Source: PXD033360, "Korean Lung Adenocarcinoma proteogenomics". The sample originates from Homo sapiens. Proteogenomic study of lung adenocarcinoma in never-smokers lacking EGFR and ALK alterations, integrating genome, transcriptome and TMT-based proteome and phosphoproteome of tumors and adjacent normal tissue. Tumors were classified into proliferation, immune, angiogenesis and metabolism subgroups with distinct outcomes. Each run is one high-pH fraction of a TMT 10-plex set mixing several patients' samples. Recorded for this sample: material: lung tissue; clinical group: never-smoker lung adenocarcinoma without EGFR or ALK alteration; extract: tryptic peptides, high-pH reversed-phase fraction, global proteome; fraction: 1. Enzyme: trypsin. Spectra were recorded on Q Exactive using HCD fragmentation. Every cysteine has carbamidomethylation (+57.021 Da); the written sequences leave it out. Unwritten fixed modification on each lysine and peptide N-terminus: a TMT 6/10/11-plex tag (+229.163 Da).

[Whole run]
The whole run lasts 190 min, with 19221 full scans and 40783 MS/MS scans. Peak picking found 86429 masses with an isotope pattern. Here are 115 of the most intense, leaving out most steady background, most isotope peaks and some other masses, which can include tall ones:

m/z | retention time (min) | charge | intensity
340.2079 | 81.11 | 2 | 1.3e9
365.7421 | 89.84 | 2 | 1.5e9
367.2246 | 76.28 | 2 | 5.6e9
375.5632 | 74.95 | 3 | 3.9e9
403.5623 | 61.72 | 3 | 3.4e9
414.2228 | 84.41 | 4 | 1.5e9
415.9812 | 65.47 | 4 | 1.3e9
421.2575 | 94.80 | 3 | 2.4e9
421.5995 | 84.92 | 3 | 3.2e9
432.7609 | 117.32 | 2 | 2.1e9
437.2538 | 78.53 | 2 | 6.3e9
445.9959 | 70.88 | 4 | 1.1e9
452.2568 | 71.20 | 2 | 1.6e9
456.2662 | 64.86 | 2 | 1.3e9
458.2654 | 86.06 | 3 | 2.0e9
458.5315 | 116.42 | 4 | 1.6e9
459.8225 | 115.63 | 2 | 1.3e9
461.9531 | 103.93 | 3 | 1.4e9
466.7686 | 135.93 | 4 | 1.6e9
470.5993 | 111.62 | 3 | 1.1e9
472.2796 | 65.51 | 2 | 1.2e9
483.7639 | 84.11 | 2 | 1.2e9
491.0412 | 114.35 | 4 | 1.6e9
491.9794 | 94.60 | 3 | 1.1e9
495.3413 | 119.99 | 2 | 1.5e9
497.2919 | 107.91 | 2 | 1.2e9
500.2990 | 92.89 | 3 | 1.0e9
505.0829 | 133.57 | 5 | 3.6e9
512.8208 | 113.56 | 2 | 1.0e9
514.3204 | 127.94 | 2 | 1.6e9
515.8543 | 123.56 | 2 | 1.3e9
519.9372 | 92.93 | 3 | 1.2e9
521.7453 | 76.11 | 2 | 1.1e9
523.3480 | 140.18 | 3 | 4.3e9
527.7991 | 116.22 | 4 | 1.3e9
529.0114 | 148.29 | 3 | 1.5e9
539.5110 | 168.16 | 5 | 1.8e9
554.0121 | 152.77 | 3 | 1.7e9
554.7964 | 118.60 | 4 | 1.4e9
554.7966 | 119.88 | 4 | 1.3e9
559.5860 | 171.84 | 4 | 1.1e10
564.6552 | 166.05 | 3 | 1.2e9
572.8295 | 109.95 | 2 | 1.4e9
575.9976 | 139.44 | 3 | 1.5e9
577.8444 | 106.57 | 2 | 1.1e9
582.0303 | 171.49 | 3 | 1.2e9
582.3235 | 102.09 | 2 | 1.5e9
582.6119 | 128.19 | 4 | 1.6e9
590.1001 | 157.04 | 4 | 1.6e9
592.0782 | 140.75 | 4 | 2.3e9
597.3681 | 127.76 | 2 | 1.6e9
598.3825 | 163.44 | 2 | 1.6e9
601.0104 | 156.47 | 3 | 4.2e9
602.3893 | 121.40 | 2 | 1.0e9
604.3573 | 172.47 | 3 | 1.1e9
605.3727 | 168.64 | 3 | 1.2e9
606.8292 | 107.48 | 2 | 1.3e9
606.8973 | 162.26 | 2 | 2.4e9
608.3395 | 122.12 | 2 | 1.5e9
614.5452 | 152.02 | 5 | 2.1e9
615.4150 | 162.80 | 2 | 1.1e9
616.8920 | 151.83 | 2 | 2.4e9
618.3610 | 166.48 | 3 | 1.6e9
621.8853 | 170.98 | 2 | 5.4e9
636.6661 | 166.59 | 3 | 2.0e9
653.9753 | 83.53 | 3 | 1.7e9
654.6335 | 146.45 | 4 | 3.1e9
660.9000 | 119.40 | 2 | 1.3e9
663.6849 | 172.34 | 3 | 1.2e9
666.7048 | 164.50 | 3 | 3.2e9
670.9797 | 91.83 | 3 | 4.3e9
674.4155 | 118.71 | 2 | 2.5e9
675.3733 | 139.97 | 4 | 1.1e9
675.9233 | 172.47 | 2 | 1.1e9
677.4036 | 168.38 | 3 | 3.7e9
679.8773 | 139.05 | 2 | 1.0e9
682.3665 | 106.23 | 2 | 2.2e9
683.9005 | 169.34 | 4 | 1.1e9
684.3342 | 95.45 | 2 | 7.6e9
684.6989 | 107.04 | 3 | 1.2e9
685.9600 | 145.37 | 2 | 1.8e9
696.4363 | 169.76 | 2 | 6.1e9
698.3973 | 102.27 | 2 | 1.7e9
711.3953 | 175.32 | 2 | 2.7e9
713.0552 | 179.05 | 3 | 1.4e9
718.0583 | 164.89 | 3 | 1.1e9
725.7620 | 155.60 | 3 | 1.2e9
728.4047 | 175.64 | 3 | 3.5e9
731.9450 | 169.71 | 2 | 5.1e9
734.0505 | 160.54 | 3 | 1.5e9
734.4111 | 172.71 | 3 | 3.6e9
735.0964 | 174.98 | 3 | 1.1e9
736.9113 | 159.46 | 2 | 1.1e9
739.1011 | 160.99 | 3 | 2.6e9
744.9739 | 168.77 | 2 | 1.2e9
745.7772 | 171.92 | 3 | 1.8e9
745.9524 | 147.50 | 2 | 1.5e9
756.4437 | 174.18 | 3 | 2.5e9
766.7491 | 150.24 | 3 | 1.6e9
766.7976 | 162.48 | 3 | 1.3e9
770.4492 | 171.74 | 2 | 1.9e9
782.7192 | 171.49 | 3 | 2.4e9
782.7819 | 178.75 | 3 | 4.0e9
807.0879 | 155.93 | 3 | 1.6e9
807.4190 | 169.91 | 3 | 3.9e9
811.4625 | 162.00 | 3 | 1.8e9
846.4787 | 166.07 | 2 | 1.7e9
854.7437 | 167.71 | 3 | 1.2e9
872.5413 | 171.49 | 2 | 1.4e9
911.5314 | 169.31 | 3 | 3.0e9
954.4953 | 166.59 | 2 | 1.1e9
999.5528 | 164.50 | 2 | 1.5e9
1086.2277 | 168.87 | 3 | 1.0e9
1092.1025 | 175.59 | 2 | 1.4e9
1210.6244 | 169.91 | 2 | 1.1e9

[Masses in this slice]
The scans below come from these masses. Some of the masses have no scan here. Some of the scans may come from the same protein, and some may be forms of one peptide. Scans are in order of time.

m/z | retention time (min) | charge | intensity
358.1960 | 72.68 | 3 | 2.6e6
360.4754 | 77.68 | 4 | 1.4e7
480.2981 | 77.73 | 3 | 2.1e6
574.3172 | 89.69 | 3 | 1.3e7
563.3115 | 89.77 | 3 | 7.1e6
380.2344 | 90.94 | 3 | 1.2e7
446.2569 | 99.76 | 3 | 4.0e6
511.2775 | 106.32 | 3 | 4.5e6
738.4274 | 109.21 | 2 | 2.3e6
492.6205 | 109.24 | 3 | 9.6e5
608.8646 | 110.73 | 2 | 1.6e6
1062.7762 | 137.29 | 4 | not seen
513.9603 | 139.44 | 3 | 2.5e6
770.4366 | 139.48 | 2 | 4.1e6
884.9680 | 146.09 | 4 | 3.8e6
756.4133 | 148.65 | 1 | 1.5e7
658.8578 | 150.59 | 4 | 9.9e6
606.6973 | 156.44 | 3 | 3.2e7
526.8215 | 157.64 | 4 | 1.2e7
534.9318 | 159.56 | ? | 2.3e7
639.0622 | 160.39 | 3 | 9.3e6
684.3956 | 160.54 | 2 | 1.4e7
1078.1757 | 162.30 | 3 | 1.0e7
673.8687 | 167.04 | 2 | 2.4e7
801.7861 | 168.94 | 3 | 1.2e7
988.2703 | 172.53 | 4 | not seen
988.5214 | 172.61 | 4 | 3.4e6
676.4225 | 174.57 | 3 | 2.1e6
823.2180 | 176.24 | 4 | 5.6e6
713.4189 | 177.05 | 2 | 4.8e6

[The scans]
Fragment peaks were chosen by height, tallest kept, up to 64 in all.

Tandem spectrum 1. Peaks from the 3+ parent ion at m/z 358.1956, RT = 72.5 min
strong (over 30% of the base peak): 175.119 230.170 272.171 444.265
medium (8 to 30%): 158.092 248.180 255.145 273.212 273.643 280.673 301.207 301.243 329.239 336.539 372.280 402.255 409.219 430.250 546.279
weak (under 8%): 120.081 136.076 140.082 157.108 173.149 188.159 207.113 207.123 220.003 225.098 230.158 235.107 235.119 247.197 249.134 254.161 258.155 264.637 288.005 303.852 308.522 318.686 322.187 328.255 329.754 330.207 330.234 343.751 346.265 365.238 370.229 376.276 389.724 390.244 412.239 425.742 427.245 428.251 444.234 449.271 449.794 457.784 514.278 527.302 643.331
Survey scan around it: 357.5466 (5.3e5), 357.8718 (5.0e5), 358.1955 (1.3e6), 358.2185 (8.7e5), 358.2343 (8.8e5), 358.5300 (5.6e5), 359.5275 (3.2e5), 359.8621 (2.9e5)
Possible identities: {"AEPHSFR": 0.99}
Source protein: Tensin-2 (TNS2, Q63HR2)
Fragment ions: 175.119 [y1], 230.170 [intact tag], 409.219 [y3], 430.250 [b2], 301.207 [b1], 402.255 [a2], 158.092 [y1-NH3], 273.212 [a1], 273.643 [y4(2+)], 546.279 [y4], 527.302 [b3], 322.187 [y2], 412.239 [b2-H2O], 120.081 [immonium F], 264.637 [y4-H2O(2+)], 157.108 [y1-H2O], 643.331 [y5]

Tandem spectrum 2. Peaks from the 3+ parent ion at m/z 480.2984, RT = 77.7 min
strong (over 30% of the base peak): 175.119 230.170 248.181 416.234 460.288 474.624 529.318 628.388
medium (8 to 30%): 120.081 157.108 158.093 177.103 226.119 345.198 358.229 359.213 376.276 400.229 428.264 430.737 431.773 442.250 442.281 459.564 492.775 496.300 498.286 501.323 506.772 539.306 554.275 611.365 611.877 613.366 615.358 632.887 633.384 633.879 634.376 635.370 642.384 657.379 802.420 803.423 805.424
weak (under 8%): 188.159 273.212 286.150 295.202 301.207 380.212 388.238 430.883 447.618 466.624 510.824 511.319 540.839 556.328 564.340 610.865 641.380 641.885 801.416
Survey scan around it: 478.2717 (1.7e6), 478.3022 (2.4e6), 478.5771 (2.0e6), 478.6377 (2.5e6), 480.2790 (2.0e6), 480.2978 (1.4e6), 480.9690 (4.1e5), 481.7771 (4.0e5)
Possible identities: {"EGLVVRPQRR": 0.98}
Source protein: Small ribosomal subunit protein mS26 (MRPS26, Q9BYN8)
Fragment ions: 175.119 [y1], 529.318 [b3], 230.170 [intact tag], 474.624 [precursor-NH3(3+)], 416.234 [b2], 628.388 [b4], 158.093 [y1-NH3], 501.323 [a3], 539.306 [y4-NH3], 359.213 [b1], 442.250 [y3-NH3], 157.108 [y1-H2O], 442.281 [b6(2+)], 633.384 [b9(2+) 13C], 632.887 [b9(2+)], 388.238 [a2], 540.839 [y9(2+)], 556.328 [y4]

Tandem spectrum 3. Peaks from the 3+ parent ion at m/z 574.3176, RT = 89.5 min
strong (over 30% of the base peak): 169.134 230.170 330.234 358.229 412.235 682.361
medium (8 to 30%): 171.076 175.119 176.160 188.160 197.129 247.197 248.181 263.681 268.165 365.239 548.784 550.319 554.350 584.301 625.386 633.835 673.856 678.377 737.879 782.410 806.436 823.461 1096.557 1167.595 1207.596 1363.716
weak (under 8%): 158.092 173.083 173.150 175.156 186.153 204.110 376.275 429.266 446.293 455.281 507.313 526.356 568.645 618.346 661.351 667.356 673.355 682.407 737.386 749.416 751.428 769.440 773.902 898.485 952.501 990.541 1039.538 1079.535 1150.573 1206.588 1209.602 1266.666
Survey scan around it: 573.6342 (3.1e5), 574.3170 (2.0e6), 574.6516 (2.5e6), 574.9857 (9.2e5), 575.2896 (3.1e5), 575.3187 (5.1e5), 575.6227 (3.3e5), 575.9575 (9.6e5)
Possible identities: {"QPVAGGM(+15.99)QPPPLQR": 0.45}
Source protein: Transcriptional regulator ATRX (ATRX, P46100), if the peptide is right
Fragment ions: 682.361 [y13(2+)], 358.229 [b1], 230.170 [intact tag], 330.234 [a1], 169.134 [int(PV-CO)], 1167.595 [y11], 175.119 [y1], 584.301 [y11(2+)], 1096.557 [y10], 197.129 [int(PV)], 554.350 [b3], 633.835 [y12(2+)], 1363.716 [y13], 625.386 [b4], 548.784 [y10(2+)], 268.165 [int(PVA)], 568.645 [precursor-NH3(3+)], 682.407 [b5], 1266.666 [y12], 1079.535 [y10-NH3], 526.356 [a3], 1150.573 [y11-NH3], 158.092 [y1-NH3], 1039.538 [y9], 455.281 [b2]

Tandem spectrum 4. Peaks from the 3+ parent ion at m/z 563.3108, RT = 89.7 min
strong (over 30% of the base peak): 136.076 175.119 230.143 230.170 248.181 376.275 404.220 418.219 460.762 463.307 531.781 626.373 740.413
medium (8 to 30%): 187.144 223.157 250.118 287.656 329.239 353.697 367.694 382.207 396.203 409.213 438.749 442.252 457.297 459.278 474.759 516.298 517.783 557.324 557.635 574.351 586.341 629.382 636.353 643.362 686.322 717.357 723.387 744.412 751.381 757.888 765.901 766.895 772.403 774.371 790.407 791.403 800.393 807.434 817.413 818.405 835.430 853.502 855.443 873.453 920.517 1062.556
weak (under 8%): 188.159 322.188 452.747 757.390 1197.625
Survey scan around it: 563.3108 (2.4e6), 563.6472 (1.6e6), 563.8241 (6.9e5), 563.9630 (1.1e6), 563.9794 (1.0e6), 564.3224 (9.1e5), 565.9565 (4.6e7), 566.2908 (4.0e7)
Possible identities: {"RSTCTINYSK": 0.99}
Source protein: Alpha-aminoadipic semialdehyde dehydrogenase (ALDH7A1, P49419)
Fragment ions: 463.307 [y2], 230.170 [intact tag], 740.413 [y4], 376.275 [y1], 626.373 [y3], 531.781 [b7(2+)], 136.076 [immonium Y], 418.219 [b5(2+)], 807.434 [a5], 818.405 [b5-NH3], 557.324 [b3-NH3], 717.357 [b4-NH3], 723.387 [y4-NH3], 1062.556 [b7], 367.694 [b4(2+)], 557.635 [precursor-NH3(3+)], 474.759 [b6(2+)], 409.213 [b5-H2O(2+)], 835.430 [b5], 817.413 [b5-H2O], 574.351 [b3], 853.502 [y5]
Probable second peptide in the scan: VQEGETIEDGARR/3 at m/z 563.63, with 175.119 [y1], 457.297 [b2], 459.278 [y4], 586.341 [b3], 643.362 [b4], 772.403 [b5], 873.453 [b6]

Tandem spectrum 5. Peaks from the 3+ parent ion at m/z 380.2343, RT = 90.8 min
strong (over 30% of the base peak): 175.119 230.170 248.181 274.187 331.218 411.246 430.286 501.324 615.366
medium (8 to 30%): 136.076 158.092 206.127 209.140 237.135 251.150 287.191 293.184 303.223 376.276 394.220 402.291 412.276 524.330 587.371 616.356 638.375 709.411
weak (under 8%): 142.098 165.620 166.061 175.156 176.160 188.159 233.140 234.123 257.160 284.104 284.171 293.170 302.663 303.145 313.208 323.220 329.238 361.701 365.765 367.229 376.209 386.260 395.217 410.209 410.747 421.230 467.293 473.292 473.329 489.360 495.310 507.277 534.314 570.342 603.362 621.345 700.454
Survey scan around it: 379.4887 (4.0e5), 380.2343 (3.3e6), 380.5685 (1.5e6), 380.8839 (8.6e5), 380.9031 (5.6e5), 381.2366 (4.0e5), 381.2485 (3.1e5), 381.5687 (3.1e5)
Possible identities: {"TVANLHVR": 0.99}
Source protein: Secretory carrier-associated membrane protein 2 (SCAMP2, O15127)
Fragment ions: 430.286 [b2], 411.246 [y3], 501.324 [b3], 175.119 [y1], 331.218 [b1], 274.187 [y2], 230.170 [intact tag], 615.366 [b4], 206.127 [y3(2+)], 524.330 [y4], 402.291 [a2], 209.140 [int(HV-CO)], 237.135 [int(HV)], 394.220 [y3-NH3], 587.371 [a4], 303.223 [a1], 638.375 [y5], 158.092 [y1-NH3], 412.276 [b2-H2O], 251.150 [int(LH)], 709.411 [y6], 473.329 [a3], 257.160 [y2-NH3], 621.345 [y5-NH3]

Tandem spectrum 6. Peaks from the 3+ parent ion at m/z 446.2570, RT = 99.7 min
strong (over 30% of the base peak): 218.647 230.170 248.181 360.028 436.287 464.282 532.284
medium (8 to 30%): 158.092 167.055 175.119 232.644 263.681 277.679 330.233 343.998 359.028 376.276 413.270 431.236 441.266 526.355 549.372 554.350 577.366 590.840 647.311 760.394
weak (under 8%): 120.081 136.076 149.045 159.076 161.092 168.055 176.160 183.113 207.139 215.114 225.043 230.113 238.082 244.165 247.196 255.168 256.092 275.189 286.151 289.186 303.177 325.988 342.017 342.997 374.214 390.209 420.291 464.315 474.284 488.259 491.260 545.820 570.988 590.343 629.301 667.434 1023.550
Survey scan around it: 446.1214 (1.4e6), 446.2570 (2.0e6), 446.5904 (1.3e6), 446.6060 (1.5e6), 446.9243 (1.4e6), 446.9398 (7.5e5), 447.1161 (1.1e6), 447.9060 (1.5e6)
Possible identities: {"PHILDTGAAGR": 0.99}
Source protein: Protein disulfide-isomerase A6 (PDIA6, Q15084)
Fragment ions: 464.282 [b2], 230.170 [intact tag], 436.287 [a2], 532.284 [y6], 647.311 [y7], 431.236 [y5], 175.119 [y1], 232.644 [b2(2+)], 760.394 [y8], 549.372 [a3], 158.092 [y1-NH3], 577.366 [b3], 286.151 [y3-NH3], 303.177 [y3], 215.114 [y2-NH3], 374.214 [y4], 230.113 [int(TGA)], 629.301 [y7-H2O], 289.186 [b3(2+)]

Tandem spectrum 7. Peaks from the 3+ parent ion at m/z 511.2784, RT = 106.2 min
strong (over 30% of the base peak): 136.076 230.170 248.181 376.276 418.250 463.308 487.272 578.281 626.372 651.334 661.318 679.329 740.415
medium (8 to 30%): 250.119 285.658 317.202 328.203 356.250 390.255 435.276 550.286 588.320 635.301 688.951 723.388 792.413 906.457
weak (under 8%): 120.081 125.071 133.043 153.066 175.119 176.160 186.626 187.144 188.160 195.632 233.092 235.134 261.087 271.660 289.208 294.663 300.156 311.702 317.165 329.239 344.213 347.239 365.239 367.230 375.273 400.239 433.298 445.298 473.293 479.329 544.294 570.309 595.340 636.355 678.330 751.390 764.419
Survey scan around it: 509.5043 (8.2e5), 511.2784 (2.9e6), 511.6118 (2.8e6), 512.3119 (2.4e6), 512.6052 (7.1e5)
Against scan 4, this peptide measures about 156.10 Da lighter. Shared peaks include scan 4's y1, y2, y3 and y4. Moved by the same mass: scan 4's b3 to 418.250 (b2 here), b5 to 679.329 (b4 here), b7 to 906.457 (b6 here).
Possible identities: {"STCTINYSK": 0.99}
Source protein: Alpha-aminoadipic semialdehyde dehydrogenase (ALDH7A1, P49419)
Fragment ions: 463.308 [y2], 230.170 [intact tag], 679.329 [b4], 376.276 [y1], 578.281 [b3], 740.415 [y4], 136.076 [immonium Y], 661.318 [b4-H2O], 651.334 [a4], 626.372 [y3], 418.250 [b2], 723.388 [y4-NH3], 550.286 [a3], 317.202 [b1], 792.413 [b5], 390.255 [a2], 906.457 [b6], 764.419 [a5], 400.239 [b2-H2O], 289.208 [a1], 445.298 [y2-H2O], 133.043 [immonium C(cam)]

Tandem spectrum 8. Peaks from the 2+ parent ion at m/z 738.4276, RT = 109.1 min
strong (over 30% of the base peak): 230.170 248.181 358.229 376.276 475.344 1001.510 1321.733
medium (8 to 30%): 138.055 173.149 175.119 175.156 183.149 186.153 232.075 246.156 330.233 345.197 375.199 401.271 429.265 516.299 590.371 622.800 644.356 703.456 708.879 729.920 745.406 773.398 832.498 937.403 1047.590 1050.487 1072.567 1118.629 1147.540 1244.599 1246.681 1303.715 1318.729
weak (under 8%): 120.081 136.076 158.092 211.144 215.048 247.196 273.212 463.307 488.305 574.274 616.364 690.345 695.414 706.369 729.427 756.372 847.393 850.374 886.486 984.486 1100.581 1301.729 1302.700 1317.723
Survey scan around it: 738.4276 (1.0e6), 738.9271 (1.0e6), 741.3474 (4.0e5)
Possible identities: {"QASQELDVK": 0.99}
Source protein: Transcriptional regulator ATRX (ATRX, P46100)
Fragment ions: 230.170 [intact tag], 475.344 [y2], 1001.510 [b7], 358.229 [b1], 376.276 [y1], 429.265 [b2], 773.398 [b5], 590.371 [y3], 330.233 [a1], 1118.629 [y8], 516.299 [b3], 644.356 [b4], 703.456 [y4], 1047.590 [y7], 832.498 [y5], 401.271 [a2], 729.920 [precursor-NH3(2+)], 745.406 [a5], 984.486 [b7-NH3], 886.486 [b6], 729.427 [precursor-H2O(2+)], 616.364 [a4], 1100.581 [b8], 756.372 [b5-NH3], 488.305 [a3]

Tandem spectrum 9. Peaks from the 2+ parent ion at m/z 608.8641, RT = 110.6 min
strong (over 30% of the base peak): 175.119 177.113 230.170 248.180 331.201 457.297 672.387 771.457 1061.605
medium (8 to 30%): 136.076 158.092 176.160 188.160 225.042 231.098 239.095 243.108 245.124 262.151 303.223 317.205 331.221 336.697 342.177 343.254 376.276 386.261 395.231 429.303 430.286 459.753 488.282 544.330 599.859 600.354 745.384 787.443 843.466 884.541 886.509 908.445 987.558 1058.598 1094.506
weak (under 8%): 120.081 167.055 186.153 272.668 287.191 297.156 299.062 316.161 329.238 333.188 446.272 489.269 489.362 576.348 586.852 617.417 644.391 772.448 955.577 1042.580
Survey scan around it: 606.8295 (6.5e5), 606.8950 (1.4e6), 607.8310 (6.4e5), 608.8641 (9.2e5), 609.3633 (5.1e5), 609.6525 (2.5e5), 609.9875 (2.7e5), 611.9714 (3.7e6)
Possible identities: {"TVNQVLASR": 0.99}
Source protein: Protein disulfide-isomerase A6 (PDIA6, Q15084)
Fragment ions: 230.170 [intact tag], 175.119 [y1], 672.387 [b4], 771.457 [b5], 430.286 [b2], 331.221 [b1], 158.092 [y1-NH3], 544.330 [b3], 303.223 [a1], 886.509 [y8], 600.354 [precursor-NH3(2+)], 342.177 [int(VNQ)], 884.541 [b6], 599.859 [precursor-H2O(2+)], 245.124 [y2-NH3], 787.443 [y7], 262.151 [y2], 955.577 [b7], 446.272 [y4], 644.391 [a4], 316.161 [y3-NH3], 333.188 [y3]

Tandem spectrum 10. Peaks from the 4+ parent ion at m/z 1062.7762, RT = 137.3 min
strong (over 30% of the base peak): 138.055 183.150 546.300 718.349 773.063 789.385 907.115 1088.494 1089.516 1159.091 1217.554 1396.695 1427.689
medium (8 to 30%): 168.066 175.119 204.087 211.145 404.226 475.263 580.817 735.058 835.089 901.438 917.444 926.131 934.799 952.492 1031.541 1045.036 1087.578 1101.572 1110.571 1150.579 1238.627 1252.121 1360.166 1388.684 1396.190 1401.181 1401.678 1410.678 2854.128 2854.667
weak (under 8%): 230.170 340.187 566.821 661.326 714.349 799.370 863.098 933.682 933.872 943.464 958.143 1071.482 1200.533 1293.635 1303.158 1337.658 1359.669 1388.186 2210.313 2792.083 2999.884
Possible identities: {"FREIQQELSSGRNEGQLN(+0.98)GETNTPIEGNQAGDAAASAR via the M+2 peak": 0.90}
Source protein: Protein SON (SON, P18583)
Fragment ions: 1159.091 [b18(2+)], 546.300 [y6], 773.063 [b18(3+)], 718.349 [y8], 789.385 [y9], 1427.689 [y15], 1217.554 [y13], 183.150 [int(PI-CO)], 580.817 [b7(2+)], 952.492 [b14(2+)], 1252.121 [b20(2+)], 1045.036 [b16(2+)], 1101.572 [b17(2+)], 917.444 [y10], 175.119 [y1], 1150.579 [b18-NH3(2+)], 1360.166 [b22(2+) 13C], 1401.678 [b23-NH3(2+)], 211.145 [int(PI)], 475.263 [y5], 404.226 [y4], 835.089 [b20(3+)], 1401.181 [b23-H2O(2+)], 1200.533 [y13-NH3], 714.349 [y15(2+)], 340.187 [int(PIE)], 1071.482 [y12-NH3], 1359.669 [b22(2+)], 230.170 [intact tag], 661.326 [y7], 1293.635 [b21-H2O(2+)]

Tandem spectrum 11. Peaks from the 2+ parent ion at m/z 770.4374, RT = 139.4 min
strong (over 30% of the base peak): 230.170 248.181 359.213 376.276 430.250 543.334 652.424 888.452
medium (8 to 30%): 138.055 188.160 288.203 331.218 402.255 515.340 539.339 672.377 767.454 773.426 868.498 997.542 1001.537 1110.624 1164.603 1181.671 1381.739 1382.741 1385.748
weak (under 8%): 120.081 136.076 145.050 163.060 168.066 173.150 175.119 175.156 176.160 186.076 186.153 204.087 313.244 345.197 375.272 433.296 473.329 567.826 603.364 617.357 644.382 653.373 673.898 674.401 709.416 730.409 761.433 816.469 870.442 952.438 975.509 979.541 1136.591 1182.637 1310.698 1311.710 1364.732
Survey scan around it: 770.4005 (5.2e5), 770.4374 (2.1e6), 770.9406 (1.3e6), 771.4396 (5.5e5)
Possible identities: {"EALETDLYK": 0.99}
Source protein: DNA repair protein XRCC4 (XRCC4, Q13426)
Fragment ions: 230.170 [intact tag], 888.452 [b6], 376.276 [y1], 430.250 [b2], 652.424 [y3], 359.213 [b1], 543.334 [b3], 672.377 [b4], 539.339 [y2], 331.218 [a1], 1001.537 [b7], 868.498 [y5], 402.255 [a2], 997.542 [y6], 515.340 [a3], 1164.603 [b8], 1181.671 [y8], 1110.624 [y7], 773.426 [b5], 767.454 [y4], 136.076 [immonium Y], 644.382 [a4], 870.442 [b6-H2O], 761.433 [precursor-H2O(2+)]

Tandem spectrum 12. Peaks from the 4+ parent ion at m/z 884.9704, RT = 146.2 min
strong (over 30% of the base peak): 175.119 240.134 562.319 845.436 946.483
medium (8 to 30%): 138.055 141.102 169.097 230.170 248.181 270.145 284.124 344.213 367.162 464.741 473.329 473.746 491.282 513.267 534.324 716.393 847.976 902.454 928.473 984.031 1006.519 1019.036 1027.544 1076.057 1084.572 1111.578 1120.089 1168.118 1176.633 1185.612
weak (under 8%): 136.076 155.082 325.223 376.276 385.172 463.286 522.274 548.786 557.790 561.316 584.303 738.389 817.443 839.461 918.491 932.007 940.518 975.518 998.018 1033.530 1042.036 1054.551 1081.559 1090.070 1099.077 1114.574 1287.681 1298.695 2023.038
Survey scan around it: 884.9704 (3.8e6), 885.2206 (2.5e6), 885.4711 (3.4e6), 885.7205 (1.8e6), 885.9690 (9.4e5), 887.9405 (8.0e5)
Possible identities: {"NFAPGETPAAIANSSGQPYQPLREVLPGNRR": 0.99}
Source protein: Spermatogenesis-associated serine-rich protein 2 (SPATS2, Q86XZ4)
Fragment ions: 562.319 [b3], 946.483 [b7], 175.119 [y1], 845.436 [b6], 240.134 [int(PAA)], 491.282 [b2], 169.097 [int(AP)], 1120.089 [y20(2+)], 928.473 [b7-H2O], 1111.578 [y20-NH3(2+)], 1084.572 [y19(2+)], 1185.612 [b10], 230.170 [intact tag], 284.124 [int(PGE)], 1076.057 [y19-NH3(2+)], 716.393 [b5], 344.213 [b1], 847.976 [y14(2+)], 141.102 [int(AP-CO)], 534.324 [a3], 1168.118 [y21-NH3(2+)], 1176.633 [y21(2+)], 984.031 [y17(2+)], 1027.544 [y18(2+)], 1019.036 [y18-NH3(2+)], 270.145 [int(TPA)], 817.443 [a6], 839.461 [y14-NH3(2+)], 1114.574 [b9], 975.518 [y17-NH3(2+)], 463.286 [a2], 385.172 [int(PGET)], 918.491 [a7], 932.007 [y16-NH3(2+)], 1287.681 [y24-NH3(2+)], 155.082 [int(PG)], 1298.695 [b11], 136.076 [immonium Y]

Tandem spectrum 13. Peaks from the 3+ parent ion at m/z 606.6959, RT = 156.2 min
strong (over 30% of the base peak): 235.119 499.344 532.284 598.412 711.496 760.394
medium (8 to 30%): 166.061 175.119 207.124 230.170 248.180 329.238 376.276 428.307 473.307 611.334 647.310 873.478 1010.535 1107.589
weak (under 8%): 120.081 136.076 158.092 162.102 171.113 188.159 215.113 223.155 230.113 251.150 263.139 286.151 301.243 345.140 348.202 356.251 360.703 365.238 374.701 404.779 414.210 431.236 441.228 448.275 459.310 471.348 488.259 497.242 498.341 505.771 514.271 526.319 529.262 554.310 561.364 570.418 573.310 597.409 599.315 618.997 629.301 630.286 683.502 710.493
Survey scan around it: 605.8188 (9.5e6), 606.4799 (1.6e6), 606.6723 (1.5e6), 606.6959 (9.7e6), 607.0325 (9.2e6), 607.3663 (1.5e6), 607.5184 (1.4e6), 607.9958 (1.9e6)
Against scan 6, the neutral mass is about 481.32 Da heavier. The peaks in common include that scan's y1, y5, y6, y7 and y8. Shifted by that mass, divided by the ion's charge: that scan's b2(2+) to 473.307 (b7(2+) here).
Possible identities: {"VVAVLPHILDTGAAGR": 0.99}
Source protein: Protein disulfide-isomerase A6 (PDIA6, Q15084)
Fragment ions: 598.412 [b4], 711.496 [b5], 499.344 [b3], 532.284 [y6], 760.394 [y8], 235.119 [int(PH)], 873.478 [y9], 230.170 [intact tag], 207.124 [int(PH-CO)], 647.310 [y7], 428.307 [b2], 329.238 [b1], 1010.535 [y10], 473.307 [b7(2+)], 175.119 [y1], 1107.589 [y11], 301.243 [a1], 570.418 [a4], 158.092 [y1-NH3], 348.202 [int(LPH)], 223.155 [int(HI-CO)], 431.236 [y5], 286.151 [y3-NH3], 251.150 [int(HI)], 471.348 [a3], 230.113 [int(TGA)], 683.502 [a5], 215.113 [y2-NH3], 505.771 [y10(2+)], 629.301 [y7-H2O], 345.140 [int(DTGA)], 171.113 [int(VA)], 514.271 [y6-H2O], 414.210 [y5-NH3], 630.286 [y7-NH3]

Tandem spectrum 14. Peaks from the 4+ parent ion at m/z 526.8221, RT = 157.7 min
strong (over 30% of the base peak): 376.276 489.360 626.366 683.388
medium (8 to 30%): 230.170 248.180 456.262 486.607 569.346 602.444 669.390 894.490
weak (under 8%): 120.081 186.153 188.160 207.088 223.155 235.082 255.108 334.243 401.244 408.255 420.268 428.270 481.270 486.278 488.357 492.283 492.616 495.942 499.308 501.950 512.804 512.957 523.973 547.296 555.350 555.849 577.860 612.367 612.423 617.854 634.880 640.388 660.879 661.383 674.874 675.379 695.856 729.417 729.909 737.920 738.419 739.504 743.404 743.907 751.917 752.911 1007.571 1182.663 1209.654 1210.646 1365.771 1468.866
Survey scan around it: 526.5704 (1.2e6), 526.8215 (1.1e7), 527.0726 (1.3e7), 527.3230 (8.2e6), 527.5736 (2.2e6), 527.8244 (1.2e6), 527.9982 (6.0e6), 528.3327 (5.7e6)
Possible identities: {"PEALRDLLNNHILK": 0.99}
Source protein: Transforming growth factor-beta-induced protein ig-h3 (TGFBI, Q15582)
Fragment ions: 489.360 [y2], 683.388 [b10(2+)], 376.276 [y1], 626.366 [b9(2+)], 230.170 [intact tag], 456.262 [b2], 602.444 [y3], 569.346 [b8(2+)], 894.490 [b6-NH3], 743.907 [b11-NH3(2+) 13C], 512.804 [b7(2+)], 743.404 [b11-NH3(2+)], 675.379 [b10-NH3(2+) 13C], 751.917 [b11(2+)], 674.874 [b10-NH3(2+)], 640.388 [b4], 1365.771 [b10], 1007.571 [b7-NH3], 428.270 [a2], 617.854 [b9-NH3(2+)], 499.308 [a3], 739.504 [y4]

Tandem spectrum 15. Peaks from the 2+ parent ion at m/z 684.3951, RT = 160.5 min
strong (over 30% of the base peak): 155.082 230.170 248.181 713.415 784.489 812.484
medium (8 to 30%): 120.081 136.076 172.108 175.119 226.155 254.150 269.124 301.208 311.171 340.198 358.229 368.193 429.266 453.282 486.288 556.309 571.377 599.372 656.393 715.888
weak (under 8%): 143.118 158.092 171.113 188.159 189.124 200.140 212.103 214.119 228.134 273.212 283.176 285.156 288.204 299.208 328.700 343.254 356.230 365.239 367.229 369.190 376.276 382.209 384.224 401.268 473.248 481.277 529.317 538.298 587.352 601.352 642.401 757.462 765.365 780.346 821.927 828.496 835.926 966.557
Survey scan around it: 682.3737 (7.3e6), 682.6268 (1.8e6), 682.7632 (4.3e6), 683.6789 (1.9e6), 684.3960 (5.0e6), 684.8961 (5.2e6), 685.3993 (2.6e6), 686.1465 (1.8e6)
Possible identities: {"AGAGLGGVPGVGGLG": 0.99}
Source protein: Elastin (ELN, P15502)
Fragment ions: 713.415 [b7], 812.484 [b8], 784.489 [a8], 230.170 [intact tag], 656.393 [b6], 556.309 [y7], 486.288 [b4], 599.372 [b5], 254.150 [int(GVP)], 429.266 [b3], 571.377 [a5], 368.193 [int(PGVGG)], 311.171 [int(GGVP)], 301.208 [b1], 358.229 [b2], 228.134 [y3-H2O], 966.557 [b10], 189.124 [y2], 481.277 [int(PGVGGL)], 171.113 [y2-H2O], 401.268 [a3], 214.119 [int(GGV)], 273.212 [a1], 285.156 [y4-H2O]

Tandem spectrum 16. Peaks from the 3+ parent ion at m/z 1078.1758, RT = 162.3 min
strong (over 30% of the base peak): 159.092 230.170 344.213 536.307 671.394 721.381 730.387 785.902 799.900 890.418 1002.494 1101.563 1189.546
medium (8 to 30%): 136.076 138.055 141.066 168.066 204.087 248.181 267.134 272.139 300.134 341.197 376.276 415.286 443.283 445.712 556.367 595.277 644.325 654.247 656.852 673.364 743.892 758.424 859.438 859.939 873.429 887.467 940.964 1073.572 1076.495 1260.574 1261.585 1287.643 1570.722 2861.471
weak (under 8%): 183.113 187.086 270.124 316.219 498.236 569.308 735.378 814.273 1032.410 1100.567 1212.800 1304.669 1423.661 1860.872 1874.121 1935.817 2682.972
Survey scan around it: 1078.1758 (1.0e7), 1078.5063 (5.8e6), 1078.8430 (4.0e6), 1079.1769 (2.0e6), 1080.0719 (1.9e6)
Possible identities: {"NVLDSEDVWM(+15.99)VEFYAP(+15.99)WCGHCK": 0.90}
Source protein: Protein disulfide-isomerase A6 (PDIA6, Q15084)
Fragment ions: 1189.546 [y7], 1002.494 [b7], 230.170 [intact tag], 1101.563 [b8], 536.307 [y2], 671.394 [b4], 159.092 [immonium W], 344.213 [b1], 890.418 [y5], 730.387 [y4], 376.276 [y1], 443.283 [b2], 673.364 [y3], 556.367 [b3], 595.277 [y7(2+)], 300.134 [int(P(+15.99)W)], 415.286 [a2], 272.139 [int(P(+15.99)W-CO)], 887.467 [b6], 445.712 [y5(2+)], 1076.495 [y6], 1261.585 [y8 13C], 1287.643 [b9], 654.247 [int(P(+15.99)WCGH)], 1073.572 [a8], 1570.722 [y10], 758.424 [b5], 136.076 [immonium Y], 1260.574 [y8], 814.273 [int(P(+15.99)WCGHC)], 316.219 [a1]

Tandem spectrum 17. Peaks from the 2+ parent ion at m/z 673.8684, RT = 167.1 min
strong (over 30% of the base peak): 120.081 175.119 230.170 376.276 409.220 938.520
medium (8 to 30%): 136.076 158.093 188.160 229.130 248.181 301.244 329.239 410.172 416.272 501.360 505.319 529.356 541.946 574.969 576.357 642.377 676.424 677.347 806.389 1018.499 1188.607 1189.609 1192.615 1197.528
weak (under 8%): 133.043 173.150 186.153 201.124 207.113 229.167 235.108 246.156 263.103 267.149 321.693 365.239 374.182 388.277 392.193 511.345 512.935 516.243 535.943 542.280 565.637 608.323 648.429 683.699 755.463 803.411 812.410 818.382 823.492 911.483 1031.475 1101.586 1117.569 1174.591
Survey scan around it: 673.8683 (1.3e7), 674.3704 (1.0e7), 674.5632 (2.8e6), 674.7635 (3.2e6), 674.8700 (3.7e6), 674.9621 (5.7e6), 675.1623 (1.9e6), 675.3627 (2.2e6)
Possible identities: {"VSIFFDYAR": 0.99}
Source protein: V-type proton ATPase subunit H (ATP6V1H, Q9UI12)
Fragment ions: 230.170 [intact tag], 409.220 [y3], 938.520 [b6], 175.119 [y1], 120.081 [immonium F], 676.424 [b4], 416.272 [b2], 529.356 [b3], 301.244 [a1], 136.076 [immonium Y], 329.239 [b1], 1018.499 [y8], 410.172 [int(FFD)], 158.093 [y1-NH3], 501.360 [a3], 229.130 [y2-NH3], 246.156 [y2], 1101.586 [b7], 818.382 [y6], 823.492 [b5], 392.193 [y3-NH3], 263.103 [int(FD)], 511.345 [b3-H2O], 388.277 [a2], 207.113 [int(YA-CO)], 235.108 [int(YA)], 648.429 [a4], 201.124 [int(SI)]

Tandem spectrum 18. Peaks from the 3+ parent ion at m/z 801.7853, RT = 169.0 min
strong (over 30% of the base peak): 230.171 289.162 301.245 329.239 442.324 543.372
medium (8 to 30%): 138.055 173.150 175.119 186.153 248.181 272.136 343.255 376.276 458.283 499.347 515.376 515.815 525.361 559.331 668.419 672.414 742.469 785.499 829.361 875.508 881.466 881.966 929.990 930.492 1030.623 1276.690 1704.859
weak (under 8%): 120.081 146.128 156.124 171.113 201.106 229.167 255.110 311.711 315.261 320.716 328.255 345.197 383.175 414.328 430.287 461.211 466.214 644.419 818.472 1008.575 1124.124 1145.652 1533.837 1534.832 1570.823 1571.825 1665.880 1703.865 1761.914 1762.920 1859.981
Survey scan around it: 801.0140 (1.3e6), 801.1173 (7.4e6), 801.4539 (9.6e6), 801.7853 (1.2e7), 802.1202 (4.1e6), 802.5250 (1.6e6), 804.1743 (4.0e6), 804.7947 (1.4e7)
Possible identities: {"VLTPPMGTVMDVLKGDNR via the M+2 peak": 0.99}
Source protein: Transforming growth factor-beta-induced protein ig-h3 (TGFBI, Q15582)
Fragment ions: 230.171 [intact tag], 289.162 [y2], 543.372 [b3], 329.239 [b1], 442.324 [b2], 301.245 [a1], 930.492 [y15(2+) 13C], 272.136 [y2-NH3], 525.361 [b3-H2O], 515.815 [y7(2+)], 175.119 [y1], 929.990 [y15(2+)], 881.966 [y14(2+) 13C], 1030.623 [y7], 881.466 [y14(2+)], 515.376 [a3], 1276.690 [y9], 1145.652 [y8], 1762.920 [y14 13C], 414.328 [a2], 461.211 [y4], 1534.832 [y12 13C], 818.472 [y5], 1761.914 [y14], 383.175 [int(PPMG)], 1008.575 [b8-H2O], 1533.837 [y12]

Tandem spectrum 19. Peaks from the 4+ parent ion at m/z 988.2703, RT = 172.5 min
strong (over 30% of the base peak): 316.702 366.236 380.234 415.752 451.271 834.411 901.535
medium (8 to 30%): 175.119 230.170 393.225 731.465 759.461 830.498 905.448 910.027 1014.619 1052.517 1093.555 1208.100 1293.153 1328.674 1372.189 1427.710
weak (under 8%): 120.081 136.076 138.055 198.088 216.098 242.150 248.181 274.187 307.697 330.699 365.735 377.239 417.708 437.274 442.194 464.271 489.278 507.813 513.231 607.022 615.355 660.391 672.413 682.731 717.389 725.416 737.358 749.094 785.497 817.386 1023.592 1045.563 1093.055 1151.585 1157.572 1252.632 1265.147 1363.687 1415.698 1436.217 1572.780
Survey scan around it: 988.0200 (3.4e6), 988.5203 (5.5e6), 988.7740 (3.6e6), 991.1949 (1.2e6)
Possible identities: {"FSM(+15.99)LVAAIQSAGLTETLNREGVYTVFAPTNEAFR via the M+1 peak": 0.90}
Source protein: Transforming growth factor-beta-induced protein ig-h3 (TGFBI, Q15582)
Fragment ions: 901.535 [b7-CH4SO], 834.411 [y7], 1052.517 [y9], 759.461 [b5-CH4SO], 830.498 [b6-CH4SO], 1293.153 [y23(2+)], 1014.619 [b8-CH4SO], 1372.189 [y25(2+)], 175.119 [y1], 905.448 [y8], 230.170 [intact tag], 1208.100 [y21(2+)], 393.225 [y3], 1093.555 [y19(2+) 13C], 1328.674 [y24(2+)], 1427.710 [y26-NH3(2+)], 377.239 [b1], 1415.698 [y12], 1436.217 [y26(2+)], 1252.632 [y11], 216.098 [int(SAG)], 660.391 [b4-CH4SO], 1151.585 [y10], 464.271 [b2], 817.386 [y7-NH3], 120.081 [immonium F], 1093.055 [y19(2+)], 198.088 [int(SAG-H2O)], 513.231 [int(PTNEA)], 242.150 [int(VAA)], 737.358 [y6], 442.194 [int(PTNE)], 1363.687 [y25-NH3(2+)], 417.708 [y7(2+)], 136.076 [immonium Y], 1157.572 [y20(2+)]

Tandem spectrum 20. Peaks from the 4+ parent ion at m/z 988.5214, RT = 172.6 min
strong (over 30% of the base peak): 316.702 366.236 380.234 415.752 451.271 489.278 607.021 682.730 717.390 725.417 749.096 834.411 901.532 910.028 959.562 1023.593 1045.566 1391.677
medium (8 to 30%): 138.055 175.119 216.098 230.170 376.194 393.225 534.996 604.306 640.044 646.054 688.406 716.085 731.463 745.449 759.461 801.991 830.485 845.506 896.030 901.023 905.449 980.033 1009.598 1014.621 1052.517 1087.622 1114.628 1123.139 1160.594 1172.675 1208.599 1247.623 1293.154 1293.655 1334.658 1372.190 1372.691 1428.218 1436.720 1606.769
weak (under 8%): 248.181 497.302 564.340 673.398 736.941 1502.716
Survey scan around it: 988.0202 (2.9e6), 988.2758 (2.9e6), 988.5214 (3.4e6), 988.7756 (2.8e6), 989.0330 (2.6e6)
Possible identities: {"FSM(+15.99)LVAAIQSAGLTETLNREGVYTVFAPTNEAFR via the M+2 peak": 0.50, "FSM(+15.99)LVAAIQSAGLTETLN(+0.98)REGVYTVFAPTNEAFR via the M+1 peak": 0.05}
A deamidated peptide is hard to tell from a heavier isotope of the unmodified one.
Source protein: Transforming growth factor-beta-induced protein ig-h3 (TGFBI, Q15582), if the peptide is right
Fragment ions, taking the likeliest candidate: 901.532 [b7-CH4SO], 834.411 [y7], 175.119 [y1], 1293.655 [y23(2+) 13C], 230.170 [intact tag], 1372.691 [y25(2+) 13C], 376.194 [y3-NH3], 759.461 [b5-CH4SO], 1052.517 [y9], 905.449 [y8], 1014.621 [b8-CH4SO], 393.225 [y3], 1293.154 [y23(2+)], 1372.190 [y25(2+)]

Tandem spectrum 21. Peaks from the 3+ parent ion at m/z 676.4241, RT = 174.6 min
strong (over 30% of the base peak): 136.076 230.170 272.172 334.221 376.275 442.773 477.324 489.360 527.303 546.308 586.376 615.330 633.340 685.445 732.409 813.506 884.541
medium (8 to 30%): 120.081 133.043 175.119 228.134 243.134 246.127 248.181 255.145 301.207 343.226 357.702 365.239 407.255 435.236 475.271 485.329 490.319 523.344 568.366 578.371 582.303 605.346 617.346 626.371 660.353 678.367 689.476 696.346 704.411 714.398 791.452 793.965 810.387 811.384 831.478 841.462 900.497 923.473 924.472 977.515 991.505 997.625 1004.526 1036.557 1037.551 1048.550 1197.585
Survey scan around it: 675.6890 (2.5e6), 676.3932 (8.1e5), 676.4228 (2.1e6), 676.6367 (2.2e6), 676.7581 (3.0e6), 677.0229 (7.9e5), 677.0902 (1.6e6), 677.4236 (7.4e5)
Possible identities: {"VGVTVQALLELPTTK": 0.99}
Source protein: Leucine-rich repeat and calponin homology domain-containing protein 2 (LRCH2, Q5VUJ6)
Fragment ions: 230.170 [intact tag], 376.275 [y1], 884.541 [b7], 586.376 [b4], 685.445 [b5], 813.506 [b6], 477.324 [y2], 568.366 [b4-H2O], 578.371 [y3], 997.625 [b8], 485.329 [b3]

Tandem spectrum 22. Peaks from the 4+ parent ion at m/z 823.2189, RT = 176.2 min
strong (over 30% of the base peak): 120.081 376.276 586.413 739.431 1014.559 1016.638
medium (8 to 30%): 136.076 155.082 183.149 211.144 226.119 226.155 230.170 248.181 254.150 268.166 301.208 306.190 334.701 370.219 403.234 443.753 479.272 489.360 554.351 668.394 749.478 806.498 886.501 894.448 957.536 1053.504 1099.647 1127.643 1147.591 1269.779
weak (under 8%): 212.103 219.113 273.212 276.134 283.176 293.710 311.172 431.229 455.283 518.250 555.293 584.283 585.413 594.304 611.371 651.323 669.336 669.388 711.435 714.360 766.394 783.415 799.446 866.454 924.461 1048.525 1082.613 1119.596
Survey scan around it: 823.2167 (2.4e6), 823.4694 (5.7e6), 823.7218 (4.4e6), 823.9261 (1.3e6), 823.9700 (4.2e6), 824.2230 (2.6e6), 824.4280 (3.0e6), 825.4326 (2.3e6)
Possible identities: {"APGVGGAFAGIPGVGPFGGPQPGVPLGYPIK": 0.99}
Source protein: Elastin (ELN, P15502)
Fragment ions: 586.413 [y3], 739.431 [b7], 1014.559 [b10], 1016.638 [y7], 120.081 [immonium F], 376.276 [y1], 230.170 [intact tag], 668.394 [b6], 1127.643 [b11], 806.498 [y5], 183.149 [int(IP-CO)], 155.082 [int(PG)], 268.166 [int(GIP)], 301.208 [b1], 957.536 [b9], 489.360 [y2], 554.351 [b4], 886.501 [b8], 226.119 [int(PQ)], 1269.779 [y10], 749.478 [y4], 254.150 [int(PGV)], 211.144 [int(IP)], 1099.647 [a11], 136.076 [immonium Y], 711.435 [a7], 293.710 [y3(2+)], 311.172 [int(PGVG)], 431.229 [int(PLGY)], 584.283 [int(PFGGPQ)], 276.134 [int(GAF)], 555.293 [int(PGVGPF)], 611.371 [b5], 455.283 [b3], 219.113 [int(AF)], 273.212 [a1], 212.103 [int(GGP)]

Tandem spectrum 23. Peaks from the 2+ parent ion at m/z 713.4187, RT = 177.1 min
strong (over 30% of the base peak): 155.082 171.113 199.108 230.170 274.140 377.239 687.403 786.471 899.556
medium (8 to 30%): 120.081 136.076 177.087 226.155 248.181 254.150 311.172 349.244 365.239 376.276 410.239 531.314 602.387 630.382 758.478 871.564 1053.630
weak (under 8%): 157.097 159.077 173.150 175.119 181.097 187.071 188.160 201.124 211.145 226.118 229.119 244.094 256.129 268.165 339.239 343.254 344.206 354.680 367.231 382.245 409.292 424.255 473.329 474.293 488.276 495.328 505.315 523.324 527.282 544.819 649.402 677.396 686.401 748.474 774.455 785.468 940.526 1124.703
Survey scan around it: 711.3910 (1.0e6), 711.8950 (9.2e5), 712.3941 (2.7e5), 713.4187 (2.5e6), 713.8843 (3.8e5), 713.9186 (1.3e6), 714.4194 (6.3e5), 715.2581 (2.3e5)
Possible identities: {"FPGVGVLPGVPTG": 0.99}
Source protein: Elastin (ELN, P15502)
Fragment ions: 274.140 [y3], 786.471 [b6], 687.403 [b5], 377.239 [b1], 230.170 [intact tag], 899.556 [b7], 199.108 [int(PT)], 155.082 [int(PG)], 171.113 [int(PT-CO)], 758.478 [a6], 349.244 [a1], 177.087 [y2], 630.382 [b4], 1053.630 [b9], 254.150 [int(PGV)], 120.081 [immonium F], 531.314 [b3], 410.239 [int(PGVGV)], 602.387 [a4], 311.172 [int(PGVG)], 871.564 [a7], 256.129 [y3-H2O], 523.324 [int(PGVGVL)], 268.165 [int(LPG)], 527.282 [y6], 211.145 [int(LP)], 367.231 [int(GVLP)], 181.097 [int(PT-H2O)], 157.097 [int(GV)], 474.293 [b2], 159.077 [y2-H2O]

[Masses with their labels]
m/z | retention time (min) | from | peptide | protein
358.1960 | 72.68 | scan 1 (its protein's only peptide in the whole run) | AEPHSFR | TNS2 (rests on one peptide)
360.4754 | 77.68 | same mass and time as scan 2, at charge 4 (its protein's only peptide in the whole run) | EGLVVRPQRR | MRPS26 (rests on one peptide)
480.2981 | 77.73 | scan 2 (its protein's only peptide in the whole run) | EGLVVRPQRR | MRPS26 (rests on one peptide)
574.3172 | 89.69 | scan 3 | QPVAGGM(+15.99)QPPPLQR (only a guess) | ATRX, if the peptide is right
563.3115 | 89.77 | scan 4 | RSTCTINYSK | ALDH7A1
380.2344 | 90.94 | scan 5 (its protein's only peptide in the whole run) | TVANLHVR | SCAMP2 (rests on one peptide)
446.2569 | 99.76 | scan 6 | PHILDTGAAGR | PDIA6
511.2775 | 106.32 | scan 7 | STCTINYSK | ALDH7A1
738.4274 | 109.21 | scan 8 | QASQELDVK | ATRX
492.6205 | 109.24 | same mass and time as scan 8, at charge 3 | QASQELDVK | ATRX
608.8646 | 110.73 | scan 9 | TVNQVLASR | PDIA6
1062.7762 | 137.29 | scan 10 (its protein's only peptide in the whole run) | FREIQQELSSGRNEGQLN(+0.98)GETNTPIEGNQAGDAAASAR via the M+2 peak | SON (rests on one peptide)
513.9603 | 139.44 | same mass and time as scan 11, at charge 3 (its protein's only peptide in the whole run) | EALETDLYK | XRCC4 (rests on one peptide)
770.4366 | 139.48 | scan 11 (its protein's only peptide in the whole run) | EALETDLYK | XRCC4 (rests on one peptide)
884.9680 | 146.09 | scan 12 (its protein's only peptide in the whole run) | NFAPGETPAAIANSSGQPYQPLREVLPGNRR | SPATS2 (rests on one peptide)
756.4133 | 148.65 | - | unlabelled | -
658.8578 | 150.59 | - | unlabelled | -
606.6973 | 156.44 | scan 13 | VVAVLPHILDTGAAGR | PDIA6
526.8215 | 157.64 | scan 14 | PEALRDLLNNHILK | TGFBI
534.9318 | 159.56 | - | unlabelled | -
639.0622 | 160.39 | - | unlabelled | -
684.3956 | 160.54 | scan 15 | AGAGLGGVPGVGGLG | ELN
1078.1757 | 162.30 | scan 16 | NVLDSEDVWM(+15.99)VEFYAP(+15.99)WCGHCK | PDIA6
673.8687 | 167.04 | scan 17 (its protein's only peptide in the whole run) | VSIFFDYAR | ATP6V1H (rests on one peptide)
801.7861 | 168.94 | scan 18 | VLTPPMGTVMDVLKGDNR via the M+2 peak | TGFBI
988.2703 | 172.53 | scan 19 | FSM(+15.99)LVAAIQSAGLTETLNREGVYTVFAPTNEAFR via the M+1 peak | TGFBI
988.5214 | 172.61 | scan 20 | FSM(+15.99)LVAAIQSAGLTETLNREGVYTVFAPTNEAFR via the M+2 peak (uncertain) | TGFBI, if the peptide is right
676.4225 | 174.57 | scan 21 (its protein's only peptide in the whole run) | VGVTVQALLELPTTK | LRCH2 (rests on one peptide)
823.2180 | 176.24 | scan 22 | APGVGGAFAGIPGVGPFGGPQPGVPLGYPIK | ELN
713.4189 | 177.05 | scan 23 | FPGVGVLPGVPTG | ELN

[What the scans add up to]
- Scans 4 and 7: 2 peptides of Alpha-aminoadipic semialdehyde dehydrogenase (ALDH7A1, P49419). These scans cover residues 519-528 of its 539 residues.
- Scans 6, 9, 13 and 16: 4 peptides of Protein disulfide-isomerase A6 (PDIA6, Q15084). These scans cover residues 173-194, 223-231 and 298-313 of its 440 residues.
- Scans 14, 18 and 19: 3 peptides of Transforming growth factor-beta-induced protein ig-h3 (TGFBI, Q15582). These scans cover residues 300-313 and 497-548 of its 683 residues. Scan 20 may belong here too.
- Scans 15, 22 and 23: 3 peptides of Elastin (ELN, P15502). These scans cover residues 108-122, 160-172 and 179-209 of its 786 residues.